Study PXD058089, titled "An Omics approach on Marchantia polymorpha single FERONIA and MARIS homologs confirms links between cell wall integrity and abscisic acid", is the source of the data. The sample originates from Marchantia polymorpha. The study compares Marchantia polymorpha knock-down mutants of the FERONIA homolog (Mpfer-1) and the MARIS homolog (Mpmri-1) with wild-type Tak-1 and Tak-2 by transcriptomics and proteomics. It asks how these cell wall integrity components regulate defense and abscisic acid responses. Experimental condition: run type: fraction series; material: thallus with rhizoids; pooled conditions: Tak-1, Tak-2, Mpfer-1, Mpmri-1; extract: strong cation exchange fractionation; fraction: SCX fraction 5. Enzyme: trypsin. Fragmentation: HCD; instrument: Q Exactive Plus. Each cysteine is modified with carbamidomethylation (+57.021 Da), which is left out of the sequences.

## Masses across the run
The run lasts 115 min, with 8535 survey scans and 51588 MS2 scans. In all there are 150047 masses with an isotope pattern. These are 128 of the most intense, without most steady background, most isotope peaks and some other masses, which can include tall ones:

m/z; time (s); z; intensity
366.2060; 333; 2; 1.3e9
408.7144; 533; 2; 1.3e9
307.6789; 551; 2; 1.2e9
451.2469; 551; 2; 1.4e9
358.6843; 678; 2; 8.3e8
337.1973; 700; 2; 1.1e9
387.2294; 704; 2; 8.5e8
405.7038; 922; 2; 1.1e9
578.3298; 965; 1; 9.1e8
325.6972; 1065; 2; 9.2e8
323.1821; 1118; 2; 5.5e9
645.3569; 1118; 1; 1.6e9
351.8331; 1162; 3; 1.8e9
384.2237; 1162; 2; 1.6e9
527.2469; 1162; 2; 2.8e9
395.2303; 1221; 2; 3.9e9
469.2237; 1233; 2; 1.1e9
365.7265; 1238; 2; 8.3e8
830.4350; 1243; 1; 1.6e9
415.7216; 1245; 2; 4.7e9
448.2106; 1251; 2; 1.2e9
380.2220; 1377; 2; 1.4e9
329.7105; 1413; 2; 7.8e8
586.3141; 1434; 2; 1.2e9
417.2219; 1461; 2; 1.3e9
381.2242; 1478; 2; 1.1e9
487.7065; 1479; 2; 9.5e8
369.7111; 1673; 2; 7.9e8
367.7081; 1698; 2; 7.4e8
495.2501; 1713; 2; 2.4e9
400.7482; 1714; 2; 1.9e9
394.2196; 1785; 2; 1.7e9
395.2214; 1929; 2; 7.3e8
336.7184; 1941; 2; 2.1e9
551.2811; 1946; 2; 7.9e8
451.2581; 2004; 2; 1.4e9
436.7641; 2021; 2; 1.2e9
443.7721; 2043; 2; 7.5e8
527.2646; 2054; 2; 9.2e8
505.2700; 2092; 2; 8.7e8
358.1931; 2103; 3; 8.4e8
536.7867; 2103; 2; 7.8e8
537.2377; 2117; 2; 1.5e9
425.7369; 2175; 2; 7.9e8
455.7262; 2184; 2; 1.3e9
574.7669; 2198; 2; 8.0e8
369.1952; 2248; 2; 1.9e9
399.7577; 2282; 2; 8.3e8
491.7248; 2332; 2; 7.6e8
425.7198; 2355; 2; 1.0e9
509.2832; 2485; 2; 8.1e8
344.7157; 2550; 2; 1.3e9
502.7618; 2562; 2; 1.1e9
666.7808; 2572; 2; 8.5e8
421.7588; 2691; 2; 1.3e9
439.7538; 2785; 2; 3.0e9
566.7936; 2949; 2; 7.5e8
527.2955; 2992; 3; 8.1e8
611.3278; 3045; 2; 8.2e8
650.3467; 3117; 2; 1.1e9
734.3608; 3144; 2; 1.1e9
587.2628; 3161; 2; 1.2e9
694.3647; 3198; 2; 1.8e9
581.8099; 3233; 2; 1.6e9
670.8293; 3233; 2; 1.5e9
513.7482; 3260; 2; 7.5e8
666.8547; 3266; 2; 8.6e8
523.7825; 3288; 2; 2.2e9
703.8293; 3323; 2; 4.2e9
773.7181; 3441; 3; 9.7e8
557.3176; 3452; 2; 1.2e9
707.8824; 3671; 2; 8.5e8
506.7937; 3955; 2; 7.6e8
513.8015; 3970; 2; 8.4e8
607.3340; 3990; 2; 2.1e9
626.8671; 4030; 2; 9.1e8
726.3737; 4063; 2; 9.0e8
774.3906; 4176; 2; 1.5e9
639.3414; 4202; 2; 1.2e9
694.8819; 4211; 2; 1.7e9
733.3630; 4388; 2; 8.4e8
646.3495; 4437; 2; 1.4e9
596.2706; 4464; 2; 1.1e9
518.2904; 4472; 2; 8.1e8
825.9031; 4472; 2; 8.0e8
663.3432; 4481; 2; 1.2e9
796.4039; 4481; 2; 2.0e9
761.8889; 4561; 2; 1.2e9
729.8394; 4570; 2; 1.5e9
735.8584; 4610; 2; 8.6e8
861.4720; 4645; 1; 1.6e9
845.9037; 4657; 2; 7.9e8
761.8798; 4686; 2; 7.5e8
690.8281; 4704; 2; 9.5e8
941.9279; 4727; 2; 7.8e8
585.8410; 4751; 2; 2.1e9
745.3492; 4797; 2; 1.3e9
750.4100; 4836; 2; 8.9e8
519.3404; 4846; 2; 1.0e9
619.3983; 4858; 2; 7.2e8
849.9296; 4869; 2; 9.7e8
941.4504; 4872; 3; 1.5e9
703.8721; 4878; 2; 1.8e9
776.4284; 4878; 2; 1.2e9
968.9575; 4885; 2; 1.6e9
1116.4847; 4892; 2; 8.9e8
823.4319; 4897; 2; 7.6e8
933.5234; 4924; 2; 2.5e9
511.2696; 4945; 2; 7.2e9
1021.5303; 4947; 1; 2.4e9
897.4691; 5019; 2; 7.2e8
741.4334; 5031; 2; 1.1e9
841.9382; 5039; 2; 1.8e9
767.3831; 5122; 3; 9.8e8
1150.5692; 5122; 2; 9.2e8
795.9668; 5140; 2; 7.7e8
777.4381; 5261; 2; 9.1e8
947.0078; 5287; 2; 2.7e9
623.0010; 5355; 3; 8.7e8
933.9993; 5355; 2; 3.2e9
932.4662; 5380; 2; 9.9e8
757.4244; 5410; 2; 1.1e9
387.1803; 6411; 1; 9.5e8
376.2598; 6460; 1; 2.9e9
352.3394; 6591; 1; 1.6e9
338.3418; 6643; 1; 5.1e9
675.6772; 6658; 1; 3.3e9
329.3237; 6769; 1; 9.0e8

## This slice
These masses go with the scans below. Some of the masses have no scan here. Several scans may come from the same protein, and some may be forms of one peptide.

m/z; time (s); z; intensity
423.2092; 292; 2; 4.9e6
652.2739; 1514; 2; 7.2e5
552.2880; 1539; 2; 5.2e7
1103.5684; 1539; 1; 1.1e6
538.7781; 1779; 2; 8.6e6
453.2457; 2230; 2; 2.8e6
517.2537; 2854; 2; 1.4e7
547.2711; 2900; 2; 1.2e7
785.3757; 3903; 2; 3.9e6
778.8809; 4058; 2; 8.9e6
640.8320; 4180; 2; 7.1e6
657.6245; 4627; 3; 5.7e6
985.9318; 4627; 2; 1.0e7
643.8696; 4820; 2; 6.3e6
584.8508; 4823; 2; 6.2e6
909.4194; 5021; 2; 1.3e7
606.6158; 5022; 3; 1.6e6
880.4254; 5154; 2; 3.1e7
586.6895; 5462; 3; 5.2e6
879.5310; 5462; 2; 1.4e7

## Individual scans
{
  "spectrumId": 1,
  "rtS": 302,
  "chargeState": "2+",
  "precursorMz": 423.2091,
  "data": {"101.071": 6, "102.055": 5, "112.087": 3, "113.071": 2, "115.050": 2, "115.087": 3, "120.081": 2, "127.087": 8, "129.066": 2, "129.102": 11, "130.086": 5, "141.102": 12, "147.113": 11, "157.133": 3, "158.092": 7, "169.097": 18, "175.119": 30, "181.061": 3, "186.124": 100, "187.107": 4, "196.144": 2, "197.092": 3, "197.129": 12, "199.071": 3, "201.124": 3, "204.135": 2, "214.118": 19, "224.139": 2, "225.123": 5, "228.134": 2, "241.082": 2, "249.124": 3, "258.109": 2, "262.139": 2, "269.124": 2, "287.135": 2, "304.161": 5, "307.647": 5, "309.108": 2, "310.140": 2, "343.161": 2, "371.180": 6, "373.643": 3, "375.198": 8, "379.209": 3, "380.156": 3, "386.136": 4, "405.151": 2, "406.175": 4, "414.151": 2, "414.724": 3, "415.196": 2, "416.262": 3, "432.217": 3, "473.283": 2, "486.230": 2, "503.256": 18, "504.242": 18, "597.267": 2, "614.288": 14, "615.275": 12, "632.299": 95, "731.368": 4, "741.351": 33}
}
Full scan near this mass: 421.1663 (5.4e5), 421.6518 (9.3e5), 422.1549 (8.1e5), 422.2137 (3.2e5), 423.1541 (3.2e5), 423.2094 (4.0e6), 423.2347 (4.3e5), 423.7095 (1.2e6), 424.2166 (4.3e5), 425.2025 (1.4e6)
Fragment annotation:
175.119: y1 +R
304.161: y2 +E
432.217: y3 +Q
503.256: y4 +A
632.299: y5 +E
731.368: y6 +V
214.118: b2 +NV
343.161: b3 +E
158.092: y1-NH3
287.135: y2-NH3
415.196: y3-NH3
486.230: y4-NH3
614.288: y5-H2O
615.275: y5-NH3
307.647: y5-H2O 2+
197.092: b2-NH3
186.124: a2
258.109: QE internal
101.071: Q immonium
102.055: E immonium
112.087: R-NH3 immonium
Sequence: NVEAQER
Estimated probability: 0.85
Next best: NVQEAER (prob. 0.15)
More than one peptide fits the precursor and some of the fragments.
Source protein: BRO1 domain-containing protein (Mp_3g15580, A0AAF6B155)

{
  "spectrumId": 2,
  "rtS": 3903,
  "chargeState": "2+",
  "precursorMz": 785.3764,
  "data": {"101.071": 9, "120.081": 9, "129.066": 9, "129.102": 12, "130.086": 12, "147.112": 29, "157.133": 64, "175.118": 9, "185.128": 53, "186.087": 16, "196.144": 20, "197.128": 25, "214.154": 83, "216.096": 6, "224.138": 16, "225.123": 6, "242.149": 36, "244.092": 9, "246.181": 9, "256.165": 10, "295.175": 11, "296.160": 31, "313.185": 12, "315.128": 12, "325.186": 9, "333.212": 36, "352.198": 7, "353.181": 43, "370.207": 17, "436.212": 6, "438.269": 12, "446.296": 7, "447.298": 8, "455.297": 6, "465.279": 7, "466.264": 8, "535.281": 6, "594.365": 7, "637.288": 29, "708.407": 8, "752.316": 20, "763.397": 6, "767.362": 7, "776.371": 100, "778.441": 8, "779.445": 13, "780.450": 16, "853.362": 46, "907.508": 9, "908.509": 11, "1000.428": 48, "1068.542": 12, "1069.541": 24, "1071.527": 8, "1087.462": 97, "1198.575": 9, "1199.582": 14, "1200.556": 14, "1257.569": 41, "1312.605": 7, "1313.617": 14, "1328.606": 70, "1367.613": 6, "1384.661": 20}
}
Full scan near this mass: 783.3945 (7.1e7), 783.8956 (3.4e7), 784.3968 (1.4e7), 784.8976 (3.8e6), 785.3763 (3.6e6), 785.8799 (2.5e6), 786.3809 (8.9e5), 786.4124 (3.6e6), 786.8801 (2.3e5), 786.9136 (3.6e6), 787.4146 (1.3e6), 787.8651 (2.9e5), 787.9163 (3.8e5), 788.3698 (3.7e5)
Fragment annotation:
175.118: y1 +R
436.212: y4 +SSS
637.288: y6 +SN
752.316: y7 +D
853.362: y8 +T
1000.428: y9 +F
1087.462: y10 +S
1200.556: y11 +L
1257.569: y12 +G
1328.606: y13 +A
242.149: b2 +QI
313.185: b3 +A
370.207: b4 +G
224.138: b2-H2O
225.123: b2-NH3
295.175: b3-H2O
296.160: b3-NH3
352.198: b4-H2O
353.181: b4-NH3
465.279: b5-H2O
466.264: b5-NH3
101.071: a1
214.154: a2
776.371: precursor-H2O 2+
129.066: AG internal
157.133: IA-CO internal
185.128: IA internal
120.081: F immonium
Sequence: QIAGLSFTDSNSSSR
Estimated probability: 0.99
Source protein: a variant or close relative of BRO1 domain-containing protein (Mp_3g15580, A0AAF6B155)

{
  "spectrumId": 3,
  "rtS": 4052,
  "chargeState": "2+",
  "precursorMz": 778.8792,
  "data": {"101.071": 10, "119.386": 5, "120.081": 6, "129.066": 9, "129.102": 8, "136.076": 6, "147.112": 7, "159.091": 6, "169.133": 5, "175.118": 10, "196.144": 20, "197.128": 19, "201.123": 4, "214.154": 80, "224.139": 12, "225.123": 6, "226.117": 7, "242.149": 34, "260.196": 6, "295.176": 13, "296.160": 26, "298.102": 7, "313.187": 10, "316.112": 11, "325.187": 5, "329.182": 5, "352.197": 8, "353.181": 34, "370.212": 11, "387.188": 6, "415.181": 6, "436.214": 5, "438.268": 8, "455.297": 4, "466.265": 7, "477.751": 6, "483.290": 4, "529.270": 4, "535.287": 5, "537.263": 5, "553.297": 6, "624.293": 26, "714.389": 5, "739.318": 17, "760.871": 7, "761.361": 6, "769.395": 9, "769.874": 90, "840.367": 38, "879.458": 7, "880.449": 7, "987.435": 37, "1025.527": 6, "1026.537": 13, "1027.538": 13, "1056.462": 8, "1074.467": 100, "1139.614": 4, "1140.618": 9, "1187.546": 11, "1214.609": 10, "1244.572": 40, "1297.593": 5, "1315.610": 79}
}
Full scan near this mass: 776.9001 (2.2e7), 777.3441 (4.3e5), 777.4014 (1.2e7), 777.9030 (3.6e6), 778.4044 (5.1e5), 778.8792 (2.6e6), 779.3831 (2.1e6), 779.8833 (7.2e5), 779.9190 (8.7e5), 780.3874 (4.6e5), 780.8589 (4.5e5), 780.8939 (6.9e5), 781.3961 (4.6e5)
Fragment annotation:
175.118: y1 +R
436.214: y4 +SSS
537.263: y5 +T
624.293: y6 +S
739.318: y7 +D
840.367: y8 +T
987.435: y9 +F
1074.467: y10 +S
1187.546: y11 +L
1244.572: y12 +G
1315.610: y13 +A
242.149: b2 +QI
313.187: b3 +A
483.290: b5 +GL
1056.462: y10-H2O
1297.593: y13-H2O
224.139: b2-H2O
225.123: b2-NH3
295.176: b3-H2O
296.160: b3-NH3
352.197: b4-H2O
353.181: b4-NH3
466.265: b5-NH3
553.297: b6-NH3
101.071: a1
214.154: a2
455.297: a5
769.874: precursor-H2O 2+
129.066: AG internal
201.123: LS internal
329.182: AGLS internal
120.081: F immonium
Sequence: QIAGLSFTDSTSSSR
Estimated probability: 0.99
Source protein: BRO1 domain-containing protein (Mp_3g15580, A0AAF6B155)

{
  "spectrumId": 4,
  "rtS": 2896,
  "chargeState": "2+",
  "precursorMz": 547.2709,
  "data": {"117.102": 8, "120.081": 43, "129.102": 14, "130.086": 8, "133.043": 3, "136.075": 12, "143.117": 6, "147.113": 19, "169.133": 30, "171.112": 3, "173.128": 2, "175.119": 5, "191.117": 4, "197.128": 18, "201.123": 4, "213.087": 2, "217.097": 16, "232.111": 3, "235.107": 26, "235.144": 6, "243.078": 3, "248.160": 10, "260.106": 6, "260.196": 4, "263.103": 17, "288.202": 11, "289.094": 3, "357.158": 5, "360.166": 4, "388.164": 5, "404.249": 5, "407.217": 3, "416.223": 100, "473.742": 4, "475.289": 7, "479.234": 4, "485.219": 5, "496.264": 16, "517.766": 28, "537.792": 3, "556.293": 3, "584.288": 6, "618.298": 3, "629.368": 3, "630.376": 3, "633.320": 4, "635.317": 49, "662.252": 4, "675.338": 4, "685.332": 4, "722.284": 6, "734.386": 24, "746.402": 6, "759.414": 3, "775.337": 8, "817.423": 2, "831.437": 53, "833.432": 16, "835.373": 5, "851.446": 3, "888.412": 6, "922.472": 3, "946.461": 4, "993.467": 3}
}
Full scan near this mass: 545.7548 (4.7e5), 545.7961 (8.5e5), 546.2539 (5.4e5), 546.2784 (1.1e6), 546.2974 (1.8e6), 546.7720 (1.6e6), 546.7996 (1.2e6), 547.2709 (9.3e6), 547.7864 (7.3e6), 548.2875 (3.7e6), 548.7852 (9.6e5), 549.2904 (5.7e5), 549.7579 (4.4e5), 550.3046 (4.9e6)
Fragment annotation:
147.113: y1 +K
248.160: y2 +T
404.249: y4 +GV
475.289: y5 +A
635.317: y6 +C
734.386: y7 +V
831.437: y8 +P
416.223: y8 2+
946.461: y9 +D
473.742: y9 2+
263.103: b2 +FD
129.102: y1-H2O
130.086: y1-NH3
618.298: y6-NH3
407.217: y8-H2O 2+
235.107: a2
169.133: PV-CO internal
173.128: VT-CO internal
197.128: PV internal
201.123: VT internal
213.087: DP internal
232.111: VC-CO internal
260.106: VC internal
289.094: CAG internal
357.158: PVC internal
388.164: VCAG internal
485.219: PVCAG internal
584.288: PVCAGV internal
120.081: F immonium
133.043: C(cam) immonium
Sequence: FDPVCAGVTK
Estimated probability: 0.99
Source protein: BRO1 domain-containing protein (Mp_3g15580, A0AAF6B155)

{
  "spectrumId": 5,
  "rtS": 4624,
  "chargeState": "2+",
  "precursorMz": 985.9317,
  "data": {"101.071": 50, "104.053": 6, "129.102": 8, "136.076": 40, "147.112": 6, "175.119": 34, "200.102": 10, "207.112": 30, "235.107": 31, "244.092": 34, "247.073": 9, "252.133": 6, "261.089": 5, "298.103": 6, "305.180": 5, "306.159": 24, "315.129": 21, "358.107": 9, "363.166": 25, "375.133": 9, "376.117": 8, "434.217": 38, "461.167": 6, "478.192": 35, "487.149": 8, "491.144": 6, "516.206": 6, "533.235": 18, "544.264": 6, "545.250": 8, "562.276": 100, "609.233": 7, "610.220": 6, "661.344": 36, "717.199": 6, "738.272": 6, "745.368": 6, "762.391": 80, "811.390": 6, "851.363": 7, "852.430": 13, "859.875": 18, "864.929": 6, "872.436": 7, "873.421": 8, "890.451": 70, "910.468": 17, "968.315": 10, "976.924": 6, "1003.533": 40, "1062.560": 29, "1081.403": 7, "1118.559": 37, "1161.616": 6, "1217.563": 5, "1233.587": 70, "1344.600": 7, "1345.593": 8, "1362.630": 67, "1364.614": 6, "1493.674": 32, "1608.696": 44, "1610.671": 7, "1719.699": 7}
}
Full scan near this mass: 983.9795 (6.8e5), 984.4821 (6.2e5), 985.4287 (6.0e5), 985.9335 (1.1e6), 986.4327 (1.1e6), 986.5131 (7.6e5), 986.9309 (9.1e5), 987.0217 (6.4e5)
Fragment annotation:
175.119: y1 +R
306.159: y2 +M
434.217: y3 +Q
562.276: y4 +Q
661.344: y5 +V
762.391: y6 +T
890.451: y7 +Q
1003.533: y8 +L
1118.559: y9 +D
1233.587: y10 +D
1362.630: y11 +E
1493.674: y12 +M
1608.696: y13 +D
235.107: b2 +YA
363.166: b3 +Q
478.192: b4 +D
609.233: b5 +M
738.272: b6 +E
1081.403: b9 +DDL
544.264: y4-H2O
545.250: y4-NH3
745.368: y6-NH3
872.436: y7-H2O
873.421: y7-NH3
1345.593: y11-NH3
859.875: y14-H2O 2+
461.167: b4-NH3
207.112: a2
976.924: precursor-H2O 2+
200.102: AQ internal
244.092: QD internal
247.073: DM internal
261.089: ME internal
315.129: AQD internal
358.107: DME-H2O internal
375.133: QDM internal
376.117: DME internal
491.144: DMED internal
101.071: Q immonium
104.053: M immonium
136.076: Y immonium
Sequence: YAQDMEDDLQTVQQMR
Estimated probability: 0.99
Source protein: BRO1 domain-containing protein (Mp_3g15580, A0AAF6B155)

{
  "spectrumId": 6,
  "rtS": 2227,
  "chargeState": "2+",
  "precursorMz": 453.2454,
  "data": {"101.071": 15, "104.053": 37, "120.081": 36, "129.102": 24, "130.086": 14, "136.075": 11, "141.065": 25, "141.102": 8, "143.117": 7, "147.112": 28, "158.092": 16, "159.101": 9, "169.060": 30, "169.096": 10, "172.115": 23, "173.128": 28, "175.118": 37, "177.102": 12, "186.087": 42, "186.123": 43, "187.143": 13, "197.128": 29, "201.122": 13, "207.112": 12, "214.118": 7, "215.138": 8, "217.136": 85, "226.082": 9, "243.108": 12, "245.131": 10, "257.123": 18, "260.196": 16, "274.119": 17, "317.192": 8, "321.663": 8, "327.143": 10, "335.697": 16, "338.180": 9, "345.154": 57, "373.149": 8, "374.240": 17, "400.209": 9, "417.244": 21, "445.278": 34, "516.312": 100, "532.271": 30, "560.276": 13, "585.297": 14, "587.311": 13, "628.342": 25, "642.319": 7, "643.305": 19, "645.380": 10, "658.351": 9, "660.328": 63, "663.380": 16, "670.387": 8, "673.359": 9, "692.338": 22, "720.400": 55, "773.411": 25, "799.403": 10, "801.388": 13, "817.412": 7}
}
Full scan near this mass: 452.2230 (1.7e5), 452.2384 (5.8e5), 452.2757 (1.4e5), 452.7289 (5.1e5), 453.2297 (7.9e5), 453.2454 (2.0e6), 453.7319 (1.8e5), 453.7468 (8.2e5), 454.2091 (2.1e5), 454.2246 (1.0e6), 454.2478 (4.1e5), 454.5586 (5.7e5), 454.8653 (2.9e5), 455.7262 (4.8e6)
Fragment annotation:
147.112: y1 +K
260.196: y2 +L
374.240: y3 +N
445.278: y4 +A
516.312: y5 +A
663.380: y6 +F
720.400: y7 +G
186.087: b2 +AN
243.108: b3 +G
129.102: y1-H2O
130.086: y1-NH3
817.412: y8-NH3
169.060: b2-NH3
226.082: b3-NH3
373.149: b4-NH3
158.092: a2
257.123: AAN internal
120.081: F immonium
Sequence: ANGFAANLK
Estimated probability: 0.99
Source protein: BRO1 domain-containing protein (Mp_3g15580, A0AAF6B155)

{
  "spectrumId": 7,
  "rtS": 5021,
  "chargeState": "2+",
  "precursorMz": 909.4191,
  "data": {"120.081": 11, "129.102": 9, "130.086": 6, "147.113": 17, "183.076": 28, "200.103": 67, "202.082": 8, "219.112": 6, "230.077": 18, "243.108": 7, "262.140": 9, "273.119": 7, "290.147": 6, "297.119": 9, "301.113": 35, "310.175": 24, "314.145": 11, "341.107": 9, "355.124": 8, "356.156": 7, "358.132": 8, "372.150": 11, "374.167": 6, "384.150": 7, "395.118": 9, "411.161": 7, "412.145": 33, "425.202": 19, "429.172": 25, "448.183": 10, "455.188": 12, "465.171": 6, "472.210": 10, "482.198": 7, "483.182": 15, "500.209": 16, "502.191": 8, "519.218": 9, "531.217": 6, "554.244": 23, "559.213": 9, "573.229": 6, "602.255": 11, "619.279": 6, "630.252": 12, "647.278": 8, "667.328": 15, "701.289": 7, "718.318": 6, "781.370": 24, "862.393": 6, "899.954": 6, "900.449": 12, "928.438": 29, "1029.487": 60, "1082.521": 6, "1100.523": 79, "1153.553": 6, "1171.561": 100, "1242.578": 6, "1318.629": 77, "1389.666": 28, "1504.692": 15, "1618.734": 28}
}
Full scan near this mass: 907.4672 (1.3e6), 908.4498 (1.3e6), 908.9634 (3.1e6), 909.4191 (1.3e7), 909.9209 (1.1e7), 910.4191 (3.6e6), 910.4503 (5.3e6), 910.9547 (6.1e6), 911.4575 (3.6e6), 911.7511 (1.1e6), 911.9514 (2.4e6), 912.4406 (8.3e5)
Fragment annotation:
147.113: y1 +K
310.175: y2 +Y
425.202: y3 +D
554.244: y4 +E
667.328: y5 +L
781.370: y6 +N
928.438: y7 +F
1029.487: y8 +T
1100.523: y9 +A
1171.561: y10 +A
1318.629: y11 +F
1389.666: y12 +A
1504.692: y13 +D
1618.734: y14 +N
200.103: b2 +AQ
314.145: b3 +N
429.172: b4 +D
500.209: b5 +A
647.278: b6 +F
718.318: b7 +A
129.102: y1-H2O
130.086: y1-NH3
1082.521: y9-H2O
1153.553: y10-H2O
183.076: b2-NH3
297.119: b3-NH3
411.161: b4-H2O
412.145: b4-NH3
482.198: b5-H2O
483.182: b5-NH3
630.252: b6-NH3
701.289: b7-NH3
472.210: a5
619.279: a6
202.082: ND-CO internal
219.112: AF internal
230.077: ND internal
243.108: QN internal
290.147: AFA internal
301.113: NDA internal
448.183: NDAF internal
120.081: F immonium
Sequence: AQNDAFAATFNLEDYK
Estimated probability: 0.99
Source protein: BRO1 domain-containing protein (Mp_3g15580, A0AAF6B155)

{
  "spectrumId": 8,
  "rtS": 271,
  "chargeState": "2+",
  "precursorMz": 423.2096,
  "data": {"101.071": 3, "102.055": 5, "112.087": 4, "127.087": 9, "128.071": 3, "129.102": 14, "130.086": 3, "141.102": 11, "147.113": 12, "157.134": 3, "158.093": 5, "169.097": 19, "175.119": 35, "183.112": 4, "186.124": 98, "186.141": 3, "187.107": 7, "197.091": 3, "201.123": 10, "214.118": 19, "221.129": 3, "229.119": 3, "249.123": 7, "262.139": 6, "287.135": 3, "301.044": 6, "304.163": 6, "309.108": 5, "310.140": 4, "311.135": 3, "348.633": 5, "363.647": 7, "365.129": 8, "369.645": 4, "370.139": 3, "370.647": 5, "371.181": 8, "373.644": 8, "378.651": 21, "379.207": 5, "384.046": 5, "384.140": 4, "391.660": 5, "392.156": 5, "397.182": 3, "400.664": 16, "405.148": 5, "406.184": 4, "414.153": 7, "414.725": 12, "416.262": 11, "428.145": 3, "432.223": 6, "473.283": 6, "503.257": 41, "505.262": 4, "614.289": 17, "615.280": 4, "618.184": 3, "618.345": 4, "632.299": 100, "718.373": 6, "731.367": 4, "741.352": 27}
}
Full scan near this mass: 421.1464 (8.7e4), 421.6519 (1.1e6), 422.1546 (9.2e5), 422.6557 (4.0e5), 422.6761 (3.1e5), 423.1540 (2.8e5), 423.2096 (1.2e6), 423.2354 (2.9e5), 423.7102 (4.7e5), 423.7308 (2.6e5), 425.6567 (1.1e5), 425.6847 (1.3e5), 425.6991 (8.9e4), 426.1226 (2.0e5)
Same precursor as scan 1. The peaks in common include scan 1's b2, y1, y2, y3, y4, y5 and y6.
Fragment annotation:
175.119: y1 +R
304.163: y2 +E
432.223: y3 +Q
503.257: y4 +A
632.299: y5 +E
731.367: y6 +V
214.118: b2 +NV
158.093: y1-NH3
287.135: y2-NH3
614.289: y5-H2O
197.091: b2-NH3
186.124: a2
201.123: VE-CO internal
229.119: VE internal
101.071: Q immonium
102.055: E immonium
112.087: R-NH3 immonium
Sequence: NVEAQER
Estimated probability: 0.99
Source protein: BRO1 domain-containing protein (Mp_3g15580, A0AAF6B155)

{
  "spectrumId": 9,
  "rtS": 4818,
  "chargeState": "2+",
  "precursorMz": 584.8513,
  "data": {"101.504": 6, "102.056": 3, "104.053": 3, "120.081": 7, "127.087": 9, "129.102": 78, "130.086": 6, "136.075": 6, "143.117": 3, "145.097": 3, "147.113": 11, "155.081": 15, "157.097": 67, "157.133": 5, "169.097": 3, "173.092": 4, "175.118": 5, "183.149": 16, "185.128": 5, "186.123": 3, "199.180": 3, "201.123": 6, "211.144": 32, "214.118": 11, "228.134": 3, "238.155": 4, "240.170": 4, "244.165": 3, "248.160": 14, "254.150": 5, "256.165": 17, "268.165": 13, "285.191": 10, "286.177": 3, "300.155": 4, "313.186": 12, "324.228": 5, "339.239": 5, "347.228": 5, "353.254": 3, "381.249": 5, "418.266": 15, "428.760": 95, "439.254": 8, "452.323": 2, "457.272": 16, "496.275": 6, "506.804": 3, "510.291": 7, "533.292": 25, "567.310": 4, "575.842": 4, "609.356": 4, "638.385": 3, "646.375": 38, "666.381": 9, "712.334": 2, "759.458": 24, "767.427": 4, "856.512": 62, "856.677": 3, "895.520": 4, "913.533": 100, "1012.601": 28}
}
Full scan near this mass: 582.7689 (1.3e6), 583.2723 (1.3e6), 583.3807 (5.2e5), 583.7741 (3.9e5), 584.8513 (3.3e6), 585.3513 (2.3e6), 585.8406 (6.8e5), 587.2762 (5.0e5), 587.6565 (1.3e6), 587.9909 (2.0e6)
Fragment annotation:
147.113: y1 +K
248.160: y2 +T
347.228: y3 +V
418.266: y4 +A
533.292: y5 +D
646.375: y6 +L
759.458: y7 +L
856.512: y8 +P
428.760: y8 2+
913.533: y9 +G
457.272: y9 2+
1012.601: y10 +V
506.804: y10 2+
157.097: b2 +GV
256.165: b3 +V
313.186: b4 +G
130.086: y1-NH3
895.520: y9-H2O
238.155: b3-H2O
129.102: a2
285.191: a4
575.842: precursor-H2O 2+
127.087: GP-CO internal
155.081: GP internal
183.149: PL-CO internal
201.123: VT internal
211.144: PL internal
254.150: VGP internal
268.165: GPL internal
300.155: LDA internal
324.228: PLL internal
381.249: GPLL internal
439.254: PLLD internal
510.291: PLLDA internal
609.356: PLLDAV internal
Sequence: GVVGPLLDAVTK
Estimated probability: 0.99
Source protein: BRO1 domain-containing protein (Mp_3g15580, A0AAF6B155)

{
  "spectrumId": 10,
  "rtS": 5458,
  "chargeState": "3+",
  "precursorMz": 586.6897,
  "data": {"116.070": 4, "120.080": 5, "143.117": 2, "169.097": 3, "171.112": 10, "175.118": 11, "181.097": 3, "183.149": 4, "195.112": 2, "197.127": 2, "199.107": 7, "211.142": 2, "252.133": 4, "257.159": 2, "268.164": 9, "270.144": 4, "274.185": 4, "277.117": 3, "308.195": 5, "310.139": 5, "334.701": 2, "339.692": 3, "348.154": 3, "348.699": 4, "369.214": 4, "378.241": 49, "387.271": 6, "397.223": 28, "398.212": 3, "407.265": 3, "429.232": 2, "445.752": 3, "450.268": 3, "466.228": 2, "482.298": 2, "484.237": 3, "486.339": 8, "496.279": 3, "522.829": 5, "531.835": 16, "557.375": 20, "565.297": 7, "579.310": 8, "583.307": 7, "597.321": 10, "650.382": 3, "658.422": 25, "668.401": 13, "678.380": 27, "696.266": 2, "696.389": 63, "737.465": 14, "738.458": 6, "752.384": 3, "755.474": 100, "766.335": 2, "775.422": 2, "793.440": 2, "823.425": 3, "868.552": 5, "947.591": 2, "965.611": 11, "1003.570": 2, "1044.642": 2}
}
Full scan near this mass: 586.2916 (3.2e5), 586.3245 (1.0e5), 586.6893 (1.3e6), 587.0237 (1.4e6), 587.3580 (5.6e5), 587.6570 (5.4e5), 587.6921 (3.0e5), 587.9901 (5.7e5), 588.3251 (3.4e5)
Fragment annotation:
175.118: y1 +R
274.185: y2 +V
387.271: y3 +L
486.339: y4 +V
557.375: y5 +A
658.422: y6 +T
755.474: y7 +P
378.241: y7 2+
868.552: y8 +L
965.611: y9 +P
531.835: y10 2+ +P
197.127: b2 +VP
268.164: b3 +A
496.279: b5 +VE
583.307: b6 +S
696.389: b7 +L
793.440: b8 +P
1003.570: b10 +PL
257.159: y2-NH3
737.465: y7-H2O
947.591: y9-H2O
1044.642: y10-H2O
522.829: y10-H2O 2+
565.297: b6-H2O
678.380: b7-H2O
143.117: AV-CO internal
169.097: PA internal
171.112: AV internal
181.097: PT-H2O internal
183.149: LP-CO internal
195.112: PP internal
199.107: PT internal
211.142: LP internal
252.133: PTA-H2O internal
270.144: PTA internal
308.195: LPP internal
369.214: PTAV internal
429.232: VESL internal
482.298: PTAVL internal
484.237: PAVES internal
597.321: PAVESL internal
Sequence: VPAVESLPPLPTAVLVR
Estimated probability: 0.99
Source protein: BRO1 domain-containing protein (Mp_3g15580, A0AAF6B155)

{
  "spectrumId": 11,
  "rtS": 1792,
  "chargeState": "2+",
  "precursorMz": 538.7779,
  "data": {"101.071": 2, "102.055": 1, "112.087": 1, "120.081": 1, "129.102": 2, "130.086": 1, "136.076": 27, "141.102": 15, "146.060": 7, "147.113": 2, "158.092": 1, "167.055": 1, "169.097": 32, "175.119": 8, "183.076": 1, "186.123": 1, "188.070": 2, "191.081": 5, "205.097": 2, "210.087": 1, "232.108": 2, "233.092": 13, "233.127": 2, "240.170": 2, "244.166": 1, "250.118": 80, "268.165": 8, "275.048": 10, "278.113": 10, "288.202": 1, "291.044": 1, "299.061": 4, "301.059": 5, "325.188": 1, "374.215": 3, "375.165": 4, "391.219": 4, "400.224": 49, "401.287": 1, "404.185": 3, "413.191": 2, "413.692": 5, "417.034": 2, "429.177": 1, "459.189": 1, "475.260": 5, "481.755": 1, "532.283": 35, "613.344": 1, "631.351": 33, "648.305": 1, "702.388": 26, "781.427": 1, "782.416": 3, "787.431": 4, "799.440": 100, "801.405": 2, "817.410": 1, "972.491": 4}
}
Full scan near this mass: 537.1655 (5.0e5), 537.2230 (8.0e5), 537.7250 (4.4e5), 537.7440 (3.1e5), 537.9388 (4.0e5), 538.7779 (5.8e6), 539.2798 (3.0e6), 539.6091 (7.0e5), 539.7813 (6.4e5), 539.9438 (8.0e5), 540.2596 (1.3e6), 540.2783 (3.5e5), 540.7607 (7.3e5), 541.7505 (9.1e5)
Fragment annotation:
175.119: y1 +R
374.215: y3 +AQ
475.260: y4 +T
532.283: y5 +G
631.351: y6 +V
702.388: y7 +A
799.440: y8 +P
400.224: y8 2+
481.755: y9 2+ +Y
278.113: b2 +NY
375.165: b3 +P
158.092: y1-NH3
613.344: y6-H2O
781.427: y8-H2O
782.416: y8-NH3
391.219: y8-H2O 2+
429.177: b4-NH3
250.118: a2
141.102: PA-CO internal
169.097: PA internal
268.165: PAV internal
325.188: PAVG internal
101.071: Q immonium
112.087: R-NH3 immonium
136.076: Y immonium
Sequence: NYPAVGTAQR
Estimated probability: 0.99
Source protein: BRO1 domain-containing protein (Mp_3g15580, A0AAF6B155)

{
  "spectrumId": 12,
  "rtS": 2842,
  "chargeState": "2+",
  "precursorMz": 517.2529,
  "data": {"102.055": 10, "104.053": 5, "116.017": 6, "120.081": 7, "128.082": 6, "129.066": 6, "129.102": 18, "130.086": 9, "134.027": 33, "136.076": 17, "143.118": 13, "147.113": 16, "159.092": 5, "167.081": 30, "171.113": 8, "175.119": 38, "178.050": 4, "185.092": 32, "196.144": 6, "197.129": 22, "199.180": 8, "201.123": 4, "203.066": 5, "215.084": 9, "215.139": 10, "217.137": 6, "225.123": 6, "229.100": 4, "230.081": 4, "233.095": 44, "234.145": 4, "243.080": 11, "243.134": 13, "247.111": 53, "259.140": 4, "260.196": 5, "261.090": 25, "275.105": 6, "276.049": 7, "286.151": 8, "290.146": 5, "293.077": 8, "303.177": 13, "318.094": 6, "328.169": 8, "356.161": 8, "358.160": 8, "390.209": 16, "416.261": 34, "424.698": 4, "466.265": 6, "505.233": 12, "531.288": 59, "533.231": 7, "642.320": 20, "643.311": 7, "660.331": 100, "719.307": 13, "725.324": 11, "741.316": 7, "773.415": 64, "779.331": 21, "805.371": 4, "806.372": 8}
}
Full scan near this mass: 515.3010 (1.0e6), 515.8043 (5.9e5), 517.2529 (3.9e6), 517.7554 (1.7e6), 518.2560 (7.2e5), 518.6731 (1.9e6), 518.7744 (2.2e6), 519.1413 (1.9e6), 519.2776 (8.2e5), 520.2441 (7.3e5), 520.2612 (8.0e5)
Fragment annotation:
175.119: y1 +R
303.177: y2 +Q
416.261: y3 +L
531.288: y4 +D
660.331: y5 +E
773.415: y6 +I
261.090: b2 +EM
286.151: y2-NH3
642.320: y5-H2O
643.311: y5-NH3
243.080: b2-H2O
356.161: b3-H2O
102.055: a1
233.095: a2
215.139: IE-CO internal
225.123: IE-H2O internal
243.134: IE internal
358.160: IED internal
104.053: M immonium
Sequence: EMIEDLQR
Estimated probability: 0.99
Source protein: BRO1 domain-containing protein (Mp_3g15580, A0AAF6B155)

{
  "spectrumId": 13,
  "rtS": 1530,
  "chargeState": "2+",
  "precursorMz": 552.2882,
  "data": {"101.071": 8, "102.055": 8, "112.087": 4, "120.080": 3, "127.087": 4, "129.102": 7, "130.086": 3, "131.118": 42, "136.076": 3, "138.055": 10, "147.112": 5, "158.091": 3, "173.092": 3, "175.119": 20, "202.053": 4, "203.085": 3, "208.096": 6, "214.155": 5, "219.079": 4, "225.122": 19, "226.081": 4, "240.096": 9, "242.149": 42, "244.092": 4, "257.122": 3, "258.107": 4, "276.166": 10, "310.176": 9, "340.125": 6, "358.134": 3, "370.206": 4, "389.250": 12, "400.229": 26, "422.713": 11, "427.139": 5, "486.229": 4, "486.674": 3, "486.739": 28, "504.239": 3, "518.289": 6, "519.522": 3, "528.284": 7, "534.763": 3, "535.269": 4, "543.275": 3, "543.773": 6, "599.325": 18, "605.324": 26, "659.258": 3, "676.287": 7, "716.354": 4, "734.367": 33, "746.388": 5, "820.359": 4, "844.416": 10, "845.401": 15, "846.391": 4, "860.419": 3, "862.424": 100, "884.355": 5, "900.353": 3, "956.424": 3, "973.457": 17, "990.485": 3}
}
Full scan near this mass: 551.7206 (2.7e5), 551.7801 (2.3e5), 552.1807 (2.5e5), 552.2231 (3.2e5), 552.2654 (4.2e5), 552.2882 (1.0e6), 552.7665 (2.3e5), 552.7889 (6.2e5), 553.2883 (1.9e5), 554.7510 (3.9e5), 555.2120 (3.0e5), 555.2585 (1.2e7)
Fragment annotation:
175.119: y1 +R
276.166: y2 +T
389.250: y3 +I
518.289: y4 +E
605.324: y5 +S
734.367: y6 +E
862.424: y7 +Q
990.485: y8 +Q
242.149: b2 +LQ
370.206: b3 +Q
158.091: y1-NH3
716.354: y6-H2O
844.416: y7-H2O
845.401: y7-NH3
422.713: y7-H2O 2+
973.457: y8-NH3
486.739: y8-H2O 2+
225.122: b2-NH3
214.155: a2
543.773: precursor-NH3 2+
240.096: QE-H2O internal
257.122: QQ internal
258.107: QE internal
101.071: Q immonium
102.055: E immonium
112.087: R-NH3 immonium
Sequence: LQQESEITR
Estimated probability: 0.99
Source protein: BRO1 domain-containing protein (Mp_3g15580, A0AAF6B155)
Probably co-isolated: ENNFAQPGAR (2+, m/z 552.27): b2 244.092, b3 358.134, y4 400.229, y5 528.284, y6 599.325, y7 746.388

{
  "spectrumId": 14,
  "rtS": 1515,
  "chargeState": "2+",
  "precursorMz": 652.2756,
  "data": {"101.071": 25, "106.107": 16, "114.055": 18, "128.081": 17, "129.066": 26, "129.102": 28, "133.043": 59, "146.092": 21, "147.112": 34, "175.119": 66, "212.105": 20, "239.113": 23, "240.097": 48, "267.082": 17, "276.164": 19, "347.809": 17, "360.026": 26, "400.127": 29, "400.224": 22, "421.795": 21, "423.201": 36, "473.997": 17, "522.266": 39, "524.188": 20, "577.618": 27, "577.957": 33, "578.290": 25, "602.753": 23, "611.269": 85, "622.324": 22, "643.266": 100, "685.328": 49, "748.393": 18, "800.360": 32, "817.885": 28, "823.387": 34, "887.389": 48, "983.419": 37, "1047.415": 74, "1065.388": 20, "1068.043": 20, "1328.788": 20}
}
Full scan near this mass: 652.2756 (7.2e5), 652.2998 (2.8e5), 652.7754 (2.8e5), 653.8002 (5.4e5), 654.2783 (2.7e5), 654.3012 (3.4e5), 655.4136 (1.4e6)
Fragment annotation:
175.119: y1 +R
276.164: y2 +T
423.201: y3 +M[Oxidation]
522.266: y4 +V
685.328: y5 +Y
800.360: y6 +D
887.389: y7 +S
1047.415: y8 +C
823.387: y7-CH4SO
983.419: y8-CH4SO
239.113: b2-H2O
240.097: b2-NH3
400.127: b3-NH3
101.071: a1
643.266: precursor-H2O 2+
133.043: C(cam) immonium
Sequence: QQCSDYVM[Oxidation]TR
Estimated probability: 0.99
Source protein: BRO1 domain-containing protein (Mp_3g15580, A0AAF6B155)

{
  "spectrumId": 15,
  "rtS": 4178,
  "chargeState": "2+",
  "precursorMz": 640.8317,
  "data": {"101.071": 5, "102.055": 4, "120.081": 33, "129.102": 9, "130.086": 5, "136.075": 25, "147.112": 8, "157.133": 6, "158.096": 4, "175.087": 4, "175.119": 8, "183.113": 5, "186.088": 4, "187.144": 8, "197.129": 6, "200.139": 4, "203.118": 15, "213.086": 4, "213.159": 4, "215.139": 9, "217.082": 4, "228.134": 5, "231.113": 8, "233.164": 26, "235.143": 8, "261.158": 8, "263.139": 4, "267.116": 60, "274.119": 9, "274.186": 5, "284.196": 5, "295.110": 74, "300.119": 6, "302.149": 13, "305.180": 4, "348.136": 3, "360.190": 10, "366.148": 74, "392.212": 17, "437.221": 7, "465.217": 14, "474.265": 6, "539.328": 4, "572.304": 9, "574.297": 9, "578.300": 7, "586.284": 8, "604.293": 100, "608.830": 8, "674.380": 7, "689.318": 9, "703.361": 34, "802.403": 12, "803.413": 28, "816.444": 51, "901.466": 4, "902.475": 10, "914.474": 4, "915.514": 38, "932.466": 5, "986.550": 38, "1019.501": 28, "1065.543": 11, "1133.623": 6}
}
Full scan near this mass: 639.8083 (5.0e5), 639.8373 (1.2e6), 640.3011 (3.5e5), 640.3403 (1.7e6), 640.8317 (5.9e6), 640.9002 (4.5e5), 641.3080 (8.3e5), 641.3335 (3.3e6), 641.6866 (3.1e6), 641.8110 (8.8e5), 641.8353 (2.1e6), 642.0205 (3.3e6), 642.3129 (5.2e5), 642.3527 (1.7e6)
Fragment annotation:
147.112: y1 +K
305.180: y3 +SA
392.212: y4 +S
604.293: y6 +PD
703.361: y7 +V
816.444: y8 +L
915.514: y9 +V
986.550: y10 +A
1133.623: y11 +F
295.110: b2 +M[Oxidation]F
366.148: b3 +A
465.217: b4 +V
578.300: b5 +L
129.102: y1-H2O
130.086: y1-NH3
200.139: y2-H2O
586.284: y6-H2O
231.113: b2-CH4SO
302.149: b3-CH4SO
348.136: b3-H2O
267.116: a2
437.221: a4
608.830: precursor-CH4SO 2+
197.129: VP internal
213.086: PD internal
213.159: VL internal
284.196: AVL internal
300.119: PDS internal
120.081: F immonium
Sequence: M[Oxidation]FAVLVPDSSAK
Estimated probability: 0.99
Source protein: BRO1 domain-containing protein (Mp_3g15580, A0AAF6B155)

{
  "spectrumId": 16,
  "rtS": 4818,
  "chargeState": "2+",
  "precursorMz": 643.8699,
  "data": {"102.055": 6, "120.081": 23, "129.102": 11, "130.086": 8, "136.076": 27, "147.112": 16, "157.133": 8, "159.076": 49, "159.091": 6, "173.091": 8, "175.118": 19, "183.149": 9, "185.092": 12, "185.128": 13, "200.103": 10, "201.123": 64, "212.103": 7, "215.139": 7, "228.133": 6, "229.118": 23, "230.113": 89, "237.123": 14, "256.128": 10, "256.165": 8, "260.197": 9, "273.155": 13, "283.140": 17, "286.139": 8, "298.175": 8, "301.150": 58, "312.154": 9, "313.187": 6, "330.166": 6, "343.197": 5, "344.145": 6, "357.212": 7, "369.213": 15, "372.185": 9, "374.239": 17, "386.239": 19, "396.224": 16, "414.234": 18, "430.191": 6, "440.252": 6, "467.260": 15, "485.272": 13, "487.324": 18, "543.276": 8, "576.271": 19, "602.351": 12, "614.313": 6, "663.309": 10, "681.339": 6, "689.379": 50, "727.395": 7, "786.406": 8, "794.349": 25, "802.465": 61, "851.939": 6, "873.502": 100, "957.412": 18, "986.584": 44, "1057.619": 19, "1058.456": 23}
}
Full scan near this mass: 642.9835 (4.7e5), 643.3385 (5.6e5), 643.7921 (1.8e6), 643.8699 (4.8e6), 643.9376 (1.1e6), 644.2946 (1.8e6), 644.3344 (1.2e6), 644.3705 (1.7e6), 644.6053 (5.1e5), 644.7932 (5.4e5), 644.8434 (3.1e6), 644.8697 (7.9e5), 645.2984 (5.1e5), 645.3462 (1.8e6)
Fragment annotation:
147.112: y1 +K
260.197: y2 +L
374.239: y3 +N
487.324: y4 +L
602.351: y5 +D
689.379: y6 +S
802.465: y7 +L
873.502: y8 +A
986.584: y9 +L
1057.619: y10 +A
159.076: b2 +TG
230.113: b3 +A
301.150: b4 +A
414.234: b5 +L
485.272: b6 +A
129.102: y1-H2O
130.086: y1-NH3
357.212: y3-NH3
212.103: b3-H2O
283.140: b4-H2O
396.224: b5-H2O
467.260: b6-H2O
273.155: a4
386.239: a5
157.133: AL-CO internal
185.128: AL internal
200.103: GAA internal
201.123: LS internal
228.133: LN internal
256.165: AAL internal
313.187: GAAL internal
430.191: SDLN internal
Sequence: TGAALALSDLNLK
Estimated probability: 0.99
Source protein: Thioesterase domain-containing protein (Mp_6g00600, A0AAF6BM44)
Probably co-isolated: DITYMEEVMR (2+, m/z 643.79): y1 175.118, b2 229.118, b3 330.166, y5 663.309, y6 794.349, y7 957.412, y8 1058.456

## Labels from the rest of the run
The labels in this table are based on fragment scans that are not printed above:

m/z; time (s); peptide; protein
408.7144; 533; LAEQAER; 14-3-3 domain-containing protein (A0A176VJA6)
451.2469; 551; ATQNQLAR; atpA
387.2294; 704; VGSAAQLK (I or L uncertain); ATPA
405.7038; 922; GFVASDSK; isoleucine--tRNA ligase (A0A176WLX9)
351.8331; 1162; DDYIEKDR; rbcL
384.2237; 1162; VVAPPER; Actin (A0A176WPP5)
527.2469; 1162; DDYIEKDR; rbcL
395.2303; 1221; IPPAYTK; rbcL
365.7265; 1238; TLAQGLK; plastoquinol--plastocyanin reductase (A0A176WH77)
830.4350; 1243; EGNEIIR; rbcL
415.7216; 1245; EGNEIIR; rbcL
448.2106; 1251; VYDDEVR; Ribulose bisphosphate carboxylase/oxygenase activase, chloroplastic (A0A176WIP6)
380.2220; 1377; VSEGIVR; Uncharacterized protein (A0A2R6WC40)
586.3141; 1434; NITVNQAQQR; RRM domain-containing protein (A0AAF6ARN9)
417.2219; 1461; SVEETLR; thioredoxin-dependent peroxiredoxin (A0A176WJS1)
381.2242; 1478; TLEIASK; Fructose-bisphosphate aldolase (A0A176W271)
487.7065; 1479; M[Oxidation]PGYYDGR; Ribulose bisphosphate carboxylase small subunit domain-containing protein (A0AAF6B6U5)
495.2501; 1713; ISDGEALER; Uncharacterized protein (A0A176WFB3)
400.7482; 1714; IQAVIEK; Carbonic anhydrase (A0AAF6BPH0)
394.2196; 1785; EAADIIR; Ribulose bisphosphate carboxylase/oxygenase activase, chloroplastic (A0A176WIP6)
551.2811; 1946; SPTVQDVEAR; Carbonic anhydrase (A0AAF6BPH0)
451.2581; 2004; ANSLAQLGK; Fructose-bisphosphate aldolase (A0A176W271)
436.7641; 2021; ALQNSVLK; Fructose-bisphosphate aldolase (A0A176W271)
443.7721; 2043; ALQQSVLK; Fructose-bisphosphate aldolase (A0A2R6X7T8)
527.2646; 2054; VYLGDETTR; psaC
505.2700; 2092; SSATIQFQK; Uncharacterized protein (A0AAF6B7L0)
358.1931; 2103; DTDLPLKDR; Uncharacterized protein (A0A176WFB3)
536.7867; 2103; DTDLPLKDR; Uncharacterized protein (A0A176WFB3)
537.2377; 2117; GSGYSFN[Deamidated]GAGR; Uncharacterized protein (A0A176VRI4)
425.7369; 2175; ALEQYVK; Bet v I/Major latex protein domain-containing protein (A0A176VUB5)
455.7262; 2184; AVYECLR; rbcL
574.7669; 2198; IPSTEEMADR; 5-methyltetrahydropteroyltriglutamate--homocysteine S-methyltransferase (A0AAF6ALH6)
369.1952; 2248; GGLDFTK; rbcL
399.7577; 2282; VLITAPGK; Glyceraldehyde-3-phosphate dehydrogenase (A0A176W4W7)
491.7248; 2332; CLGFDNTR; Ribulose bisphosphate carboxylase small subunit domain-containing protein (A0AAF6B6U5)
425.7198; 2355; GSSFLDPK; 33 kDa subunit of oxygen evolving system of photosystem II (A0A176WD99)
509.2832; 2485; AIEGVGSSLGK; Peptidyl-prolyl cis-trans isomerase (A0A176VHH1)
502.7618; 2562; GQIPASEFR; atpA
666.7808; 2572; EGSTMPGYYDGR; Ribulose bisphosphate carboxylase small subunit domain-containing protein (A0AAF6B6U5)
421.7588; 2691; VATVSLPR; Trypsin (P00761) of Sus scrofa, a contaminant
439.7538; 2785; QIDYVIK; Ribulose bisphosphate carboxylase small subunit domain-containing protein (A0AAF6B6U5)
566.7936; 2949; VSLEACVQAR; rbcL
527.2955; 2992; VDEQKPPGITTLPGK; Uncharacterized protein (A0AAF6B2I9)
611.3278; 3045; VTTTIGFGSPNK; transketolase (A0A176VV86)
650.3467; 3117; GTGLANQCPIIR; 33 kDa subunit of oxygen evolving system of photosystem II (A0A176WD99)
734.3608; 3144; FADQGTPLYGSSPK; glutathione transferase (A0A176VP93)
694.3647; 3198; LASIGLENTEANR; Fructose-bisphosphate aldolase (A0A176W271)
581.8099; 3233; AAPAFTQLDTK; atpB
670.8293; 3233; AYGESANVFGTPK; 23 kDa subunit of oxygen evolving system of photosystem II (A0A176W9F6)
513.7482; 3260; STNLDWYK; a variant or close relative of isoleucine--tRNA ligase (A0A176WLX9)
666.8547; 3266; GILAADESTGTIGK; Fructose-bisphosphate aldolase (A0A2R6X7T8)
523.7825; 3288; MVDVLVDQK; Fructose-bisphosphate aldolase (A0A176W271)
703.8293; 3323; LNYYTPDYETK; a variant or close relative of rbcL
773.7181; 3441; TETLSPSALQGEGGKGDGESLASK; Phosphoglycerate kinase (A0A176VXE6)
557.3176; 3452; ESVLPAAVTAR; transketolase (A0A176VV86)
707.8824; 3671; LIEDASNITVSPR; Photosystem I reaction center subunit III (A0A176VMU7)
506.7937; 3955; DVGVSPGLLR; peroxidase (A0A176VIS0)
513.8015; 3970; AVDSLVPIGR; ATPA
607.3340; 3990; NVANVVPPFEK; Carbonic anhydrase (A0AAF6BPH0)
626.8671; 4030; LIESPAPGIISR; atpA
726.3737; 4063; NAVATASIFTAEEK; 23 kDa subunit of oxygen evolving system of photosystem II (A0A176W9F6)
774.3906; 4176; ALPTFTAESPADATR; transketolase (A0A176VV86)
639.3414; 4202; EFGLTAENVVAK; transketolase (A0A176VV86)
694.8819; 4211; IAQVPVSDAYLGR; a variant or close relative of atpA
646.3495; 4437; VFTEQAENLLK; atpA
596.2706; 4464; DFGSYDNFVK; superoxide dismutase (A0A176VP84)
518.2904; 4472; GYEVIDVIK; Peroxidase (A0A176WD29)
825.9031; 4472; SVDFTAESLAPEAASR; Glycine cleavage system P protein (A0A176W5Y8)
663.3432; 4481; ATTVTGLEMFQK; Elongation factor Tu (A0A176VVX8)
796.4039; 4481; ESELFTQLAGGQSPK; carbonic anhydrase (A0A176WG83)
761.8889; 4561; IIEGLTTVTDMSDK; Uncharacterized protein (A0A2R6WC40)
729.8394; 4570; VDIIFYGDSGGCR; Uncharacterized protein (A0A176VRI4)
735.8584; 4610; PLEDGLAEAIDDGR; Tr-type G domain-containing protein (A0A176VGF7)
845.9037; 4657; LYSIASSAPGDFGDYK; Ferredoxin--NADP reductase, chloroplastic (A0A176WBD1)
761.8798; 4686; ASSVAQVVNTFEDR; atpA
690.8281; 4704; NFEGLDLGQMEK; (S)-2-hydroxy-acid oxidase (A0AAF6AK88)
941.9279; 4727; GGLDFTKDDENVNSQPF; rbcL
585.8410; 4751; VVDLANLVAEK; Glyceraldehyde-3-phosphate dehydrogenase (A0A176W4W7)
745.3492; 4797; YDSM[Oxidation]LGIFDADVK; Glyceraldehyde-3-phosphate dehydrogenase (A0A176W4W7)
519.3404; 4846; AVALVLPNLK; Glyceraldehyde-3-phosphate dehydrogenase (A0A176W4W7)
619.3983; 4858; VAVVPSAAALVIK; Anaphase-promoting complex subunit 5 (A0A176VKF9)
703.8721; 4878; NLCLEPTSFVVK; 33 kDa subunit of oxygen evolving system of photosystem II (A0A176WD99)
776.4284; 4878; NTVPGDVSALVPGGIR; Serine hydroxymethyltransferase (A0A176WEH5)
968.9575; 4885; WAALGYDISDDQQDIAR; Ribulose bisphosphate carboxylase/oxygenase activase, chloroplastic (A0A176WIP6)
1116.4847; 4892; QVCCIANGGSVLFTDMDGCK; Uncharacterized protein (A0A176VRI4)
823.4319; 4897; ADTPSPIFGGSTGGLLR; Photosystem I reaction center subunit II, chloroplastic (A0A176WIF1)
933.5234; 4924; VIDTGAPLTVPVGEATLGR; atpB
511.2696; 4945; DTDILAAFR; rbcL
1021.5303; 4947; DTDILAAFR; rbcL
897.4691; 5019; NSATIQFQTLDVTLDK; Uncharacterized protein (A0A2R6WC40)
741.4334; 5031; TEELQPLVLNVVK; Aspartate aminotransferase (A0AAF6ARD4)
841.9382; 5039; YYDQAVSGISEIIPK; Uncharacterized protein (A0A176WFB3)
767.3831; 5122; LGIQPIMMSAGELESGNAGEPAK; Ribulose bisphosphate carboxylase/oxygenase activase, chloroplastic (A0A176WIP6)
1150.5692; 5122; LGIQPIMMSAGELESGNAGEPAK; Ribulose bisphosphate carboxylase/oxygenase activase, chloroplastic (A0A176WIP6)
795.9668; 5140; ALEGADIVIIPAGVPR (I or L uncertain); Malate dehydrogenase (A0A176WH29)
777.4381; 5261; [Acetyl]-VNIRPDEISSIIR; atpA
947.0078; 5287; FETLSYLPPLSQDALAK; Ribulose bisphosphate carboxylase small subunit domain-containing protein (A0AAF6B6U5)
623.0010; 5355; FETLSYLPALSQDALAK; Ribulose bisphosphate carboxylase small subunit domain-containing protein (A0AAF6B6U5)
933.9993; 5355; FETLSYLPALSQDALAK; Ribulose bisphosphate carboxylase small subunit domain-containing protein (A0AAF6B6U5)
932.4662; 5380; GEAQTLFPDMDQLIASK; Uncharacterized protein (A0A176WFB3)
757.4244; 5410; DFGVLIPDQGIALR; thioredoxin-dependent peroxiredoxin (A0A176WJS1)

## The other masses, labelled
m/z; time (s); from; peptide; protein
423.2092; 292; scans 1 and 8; NVEAQER; BRO1 domain-containing protein (A0AAF6B155)
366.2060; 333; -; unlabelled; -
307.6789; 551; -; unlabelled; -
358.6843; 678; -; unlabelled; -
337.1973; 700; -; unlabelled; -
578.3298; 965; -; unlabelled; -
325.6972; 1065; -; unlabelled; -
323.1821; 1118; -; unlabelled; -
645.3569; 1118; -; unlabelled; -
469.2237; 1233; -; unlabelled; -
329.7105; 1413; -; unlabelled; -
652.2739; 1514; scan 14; QQCSDYVM[Oxidation]TR; BRO1 domain-containing protein (A0AAF6B155)
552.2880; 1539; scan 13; LQQESEITR; BRO1 domain-containing protein (A0AAF6B155)
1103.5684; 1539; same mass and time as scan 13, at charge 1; LQQESEITR; BRO1 domain-containing protein (A0AAF6B155)
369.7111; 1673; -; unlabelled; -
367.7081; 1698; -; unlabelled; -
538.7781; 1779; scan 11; NYPAVGTAQR; BRO1 domain-containing protein (A0AAF6B155)
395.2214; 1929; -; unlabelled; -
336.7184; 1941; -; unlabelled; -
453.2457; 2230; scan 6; ANGFAANLK; BRO1 domain-containing protein (A0AAF6B155)
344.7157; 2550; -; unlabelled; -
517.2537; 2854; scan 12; EMIEDLQR; BRO1 domain-containing protein (A0AAF6B155)
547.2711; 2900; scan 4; FDPVCAGVTK; BRO1 domain-containing protein (A0AAF6B155)
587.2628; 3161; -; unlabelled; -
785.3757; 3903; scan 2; QIAGLSFTDSNSSSR; a variant or close relative of BRO1 domain-containing protein (A0AAF6B155)
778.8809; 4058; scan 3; QIAGLSFTDSTSSSR; BRO1 domain-containing protein (A0AAF6B155)
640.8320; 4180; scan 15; M[Oxidation]FAVLVPDSSAK; BRO1 domain-containing protein (A0AAF6B155)
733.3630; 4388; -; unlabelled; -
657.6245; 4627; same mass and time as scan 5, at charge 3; YAQDMEDDLQTVQQMR; BRO1 domain-containing protein (A0AAF6B155)
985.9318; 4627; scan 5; YAQDMEDDLQTVQQMR; BRO1 domain-containing protein (A0AAF6B155)
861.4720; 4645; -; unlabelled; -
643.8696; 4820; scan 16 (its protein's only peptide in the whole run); TGAALALSDLNLK; Thioesterase domain-containing protein (A0AAF6BM44) (rests on one peptide)
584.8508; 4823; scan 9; GVVGPLLDAVTK; BRO1 domain-containing protein (A0AAF6B155)
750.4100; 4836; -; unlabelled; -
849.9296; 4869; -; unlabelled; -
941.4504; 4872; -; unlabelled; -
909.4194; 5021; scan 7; AQNDAFAATFNLEDYK; BRO1 domain-containing protein (A0AAF6B155)
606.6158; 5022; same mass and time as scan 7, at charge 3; AQNDAFAATFNLEDYK; BRO1 domain-containing protein (A0AAF6B155)
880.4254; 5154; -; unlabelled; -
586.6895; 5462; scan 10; VPAVESLPPLPTAVLVR; BRO1 domain-containing protein (A0AAF6B155)
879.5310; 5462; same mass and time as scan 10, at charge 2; VPAVESLPPLPTAVLVR; BRO1 domain-containing protein (A0AAF6B155)
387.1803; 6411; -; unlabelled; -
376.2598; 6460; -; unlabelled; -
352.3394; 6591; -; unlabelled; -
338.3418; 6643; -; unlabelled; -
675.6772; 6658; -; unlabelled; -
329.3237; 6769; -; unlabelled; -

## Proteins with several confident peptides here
- Scans 1, 2, 3, 4, 5, 6, 7, 8, 9, 10, 11, 12, 13, 14 and 15: 14 peptides of BRO1 domain-containing protein (Mp_3g15580, A0AAF6B155) or of its close relatives.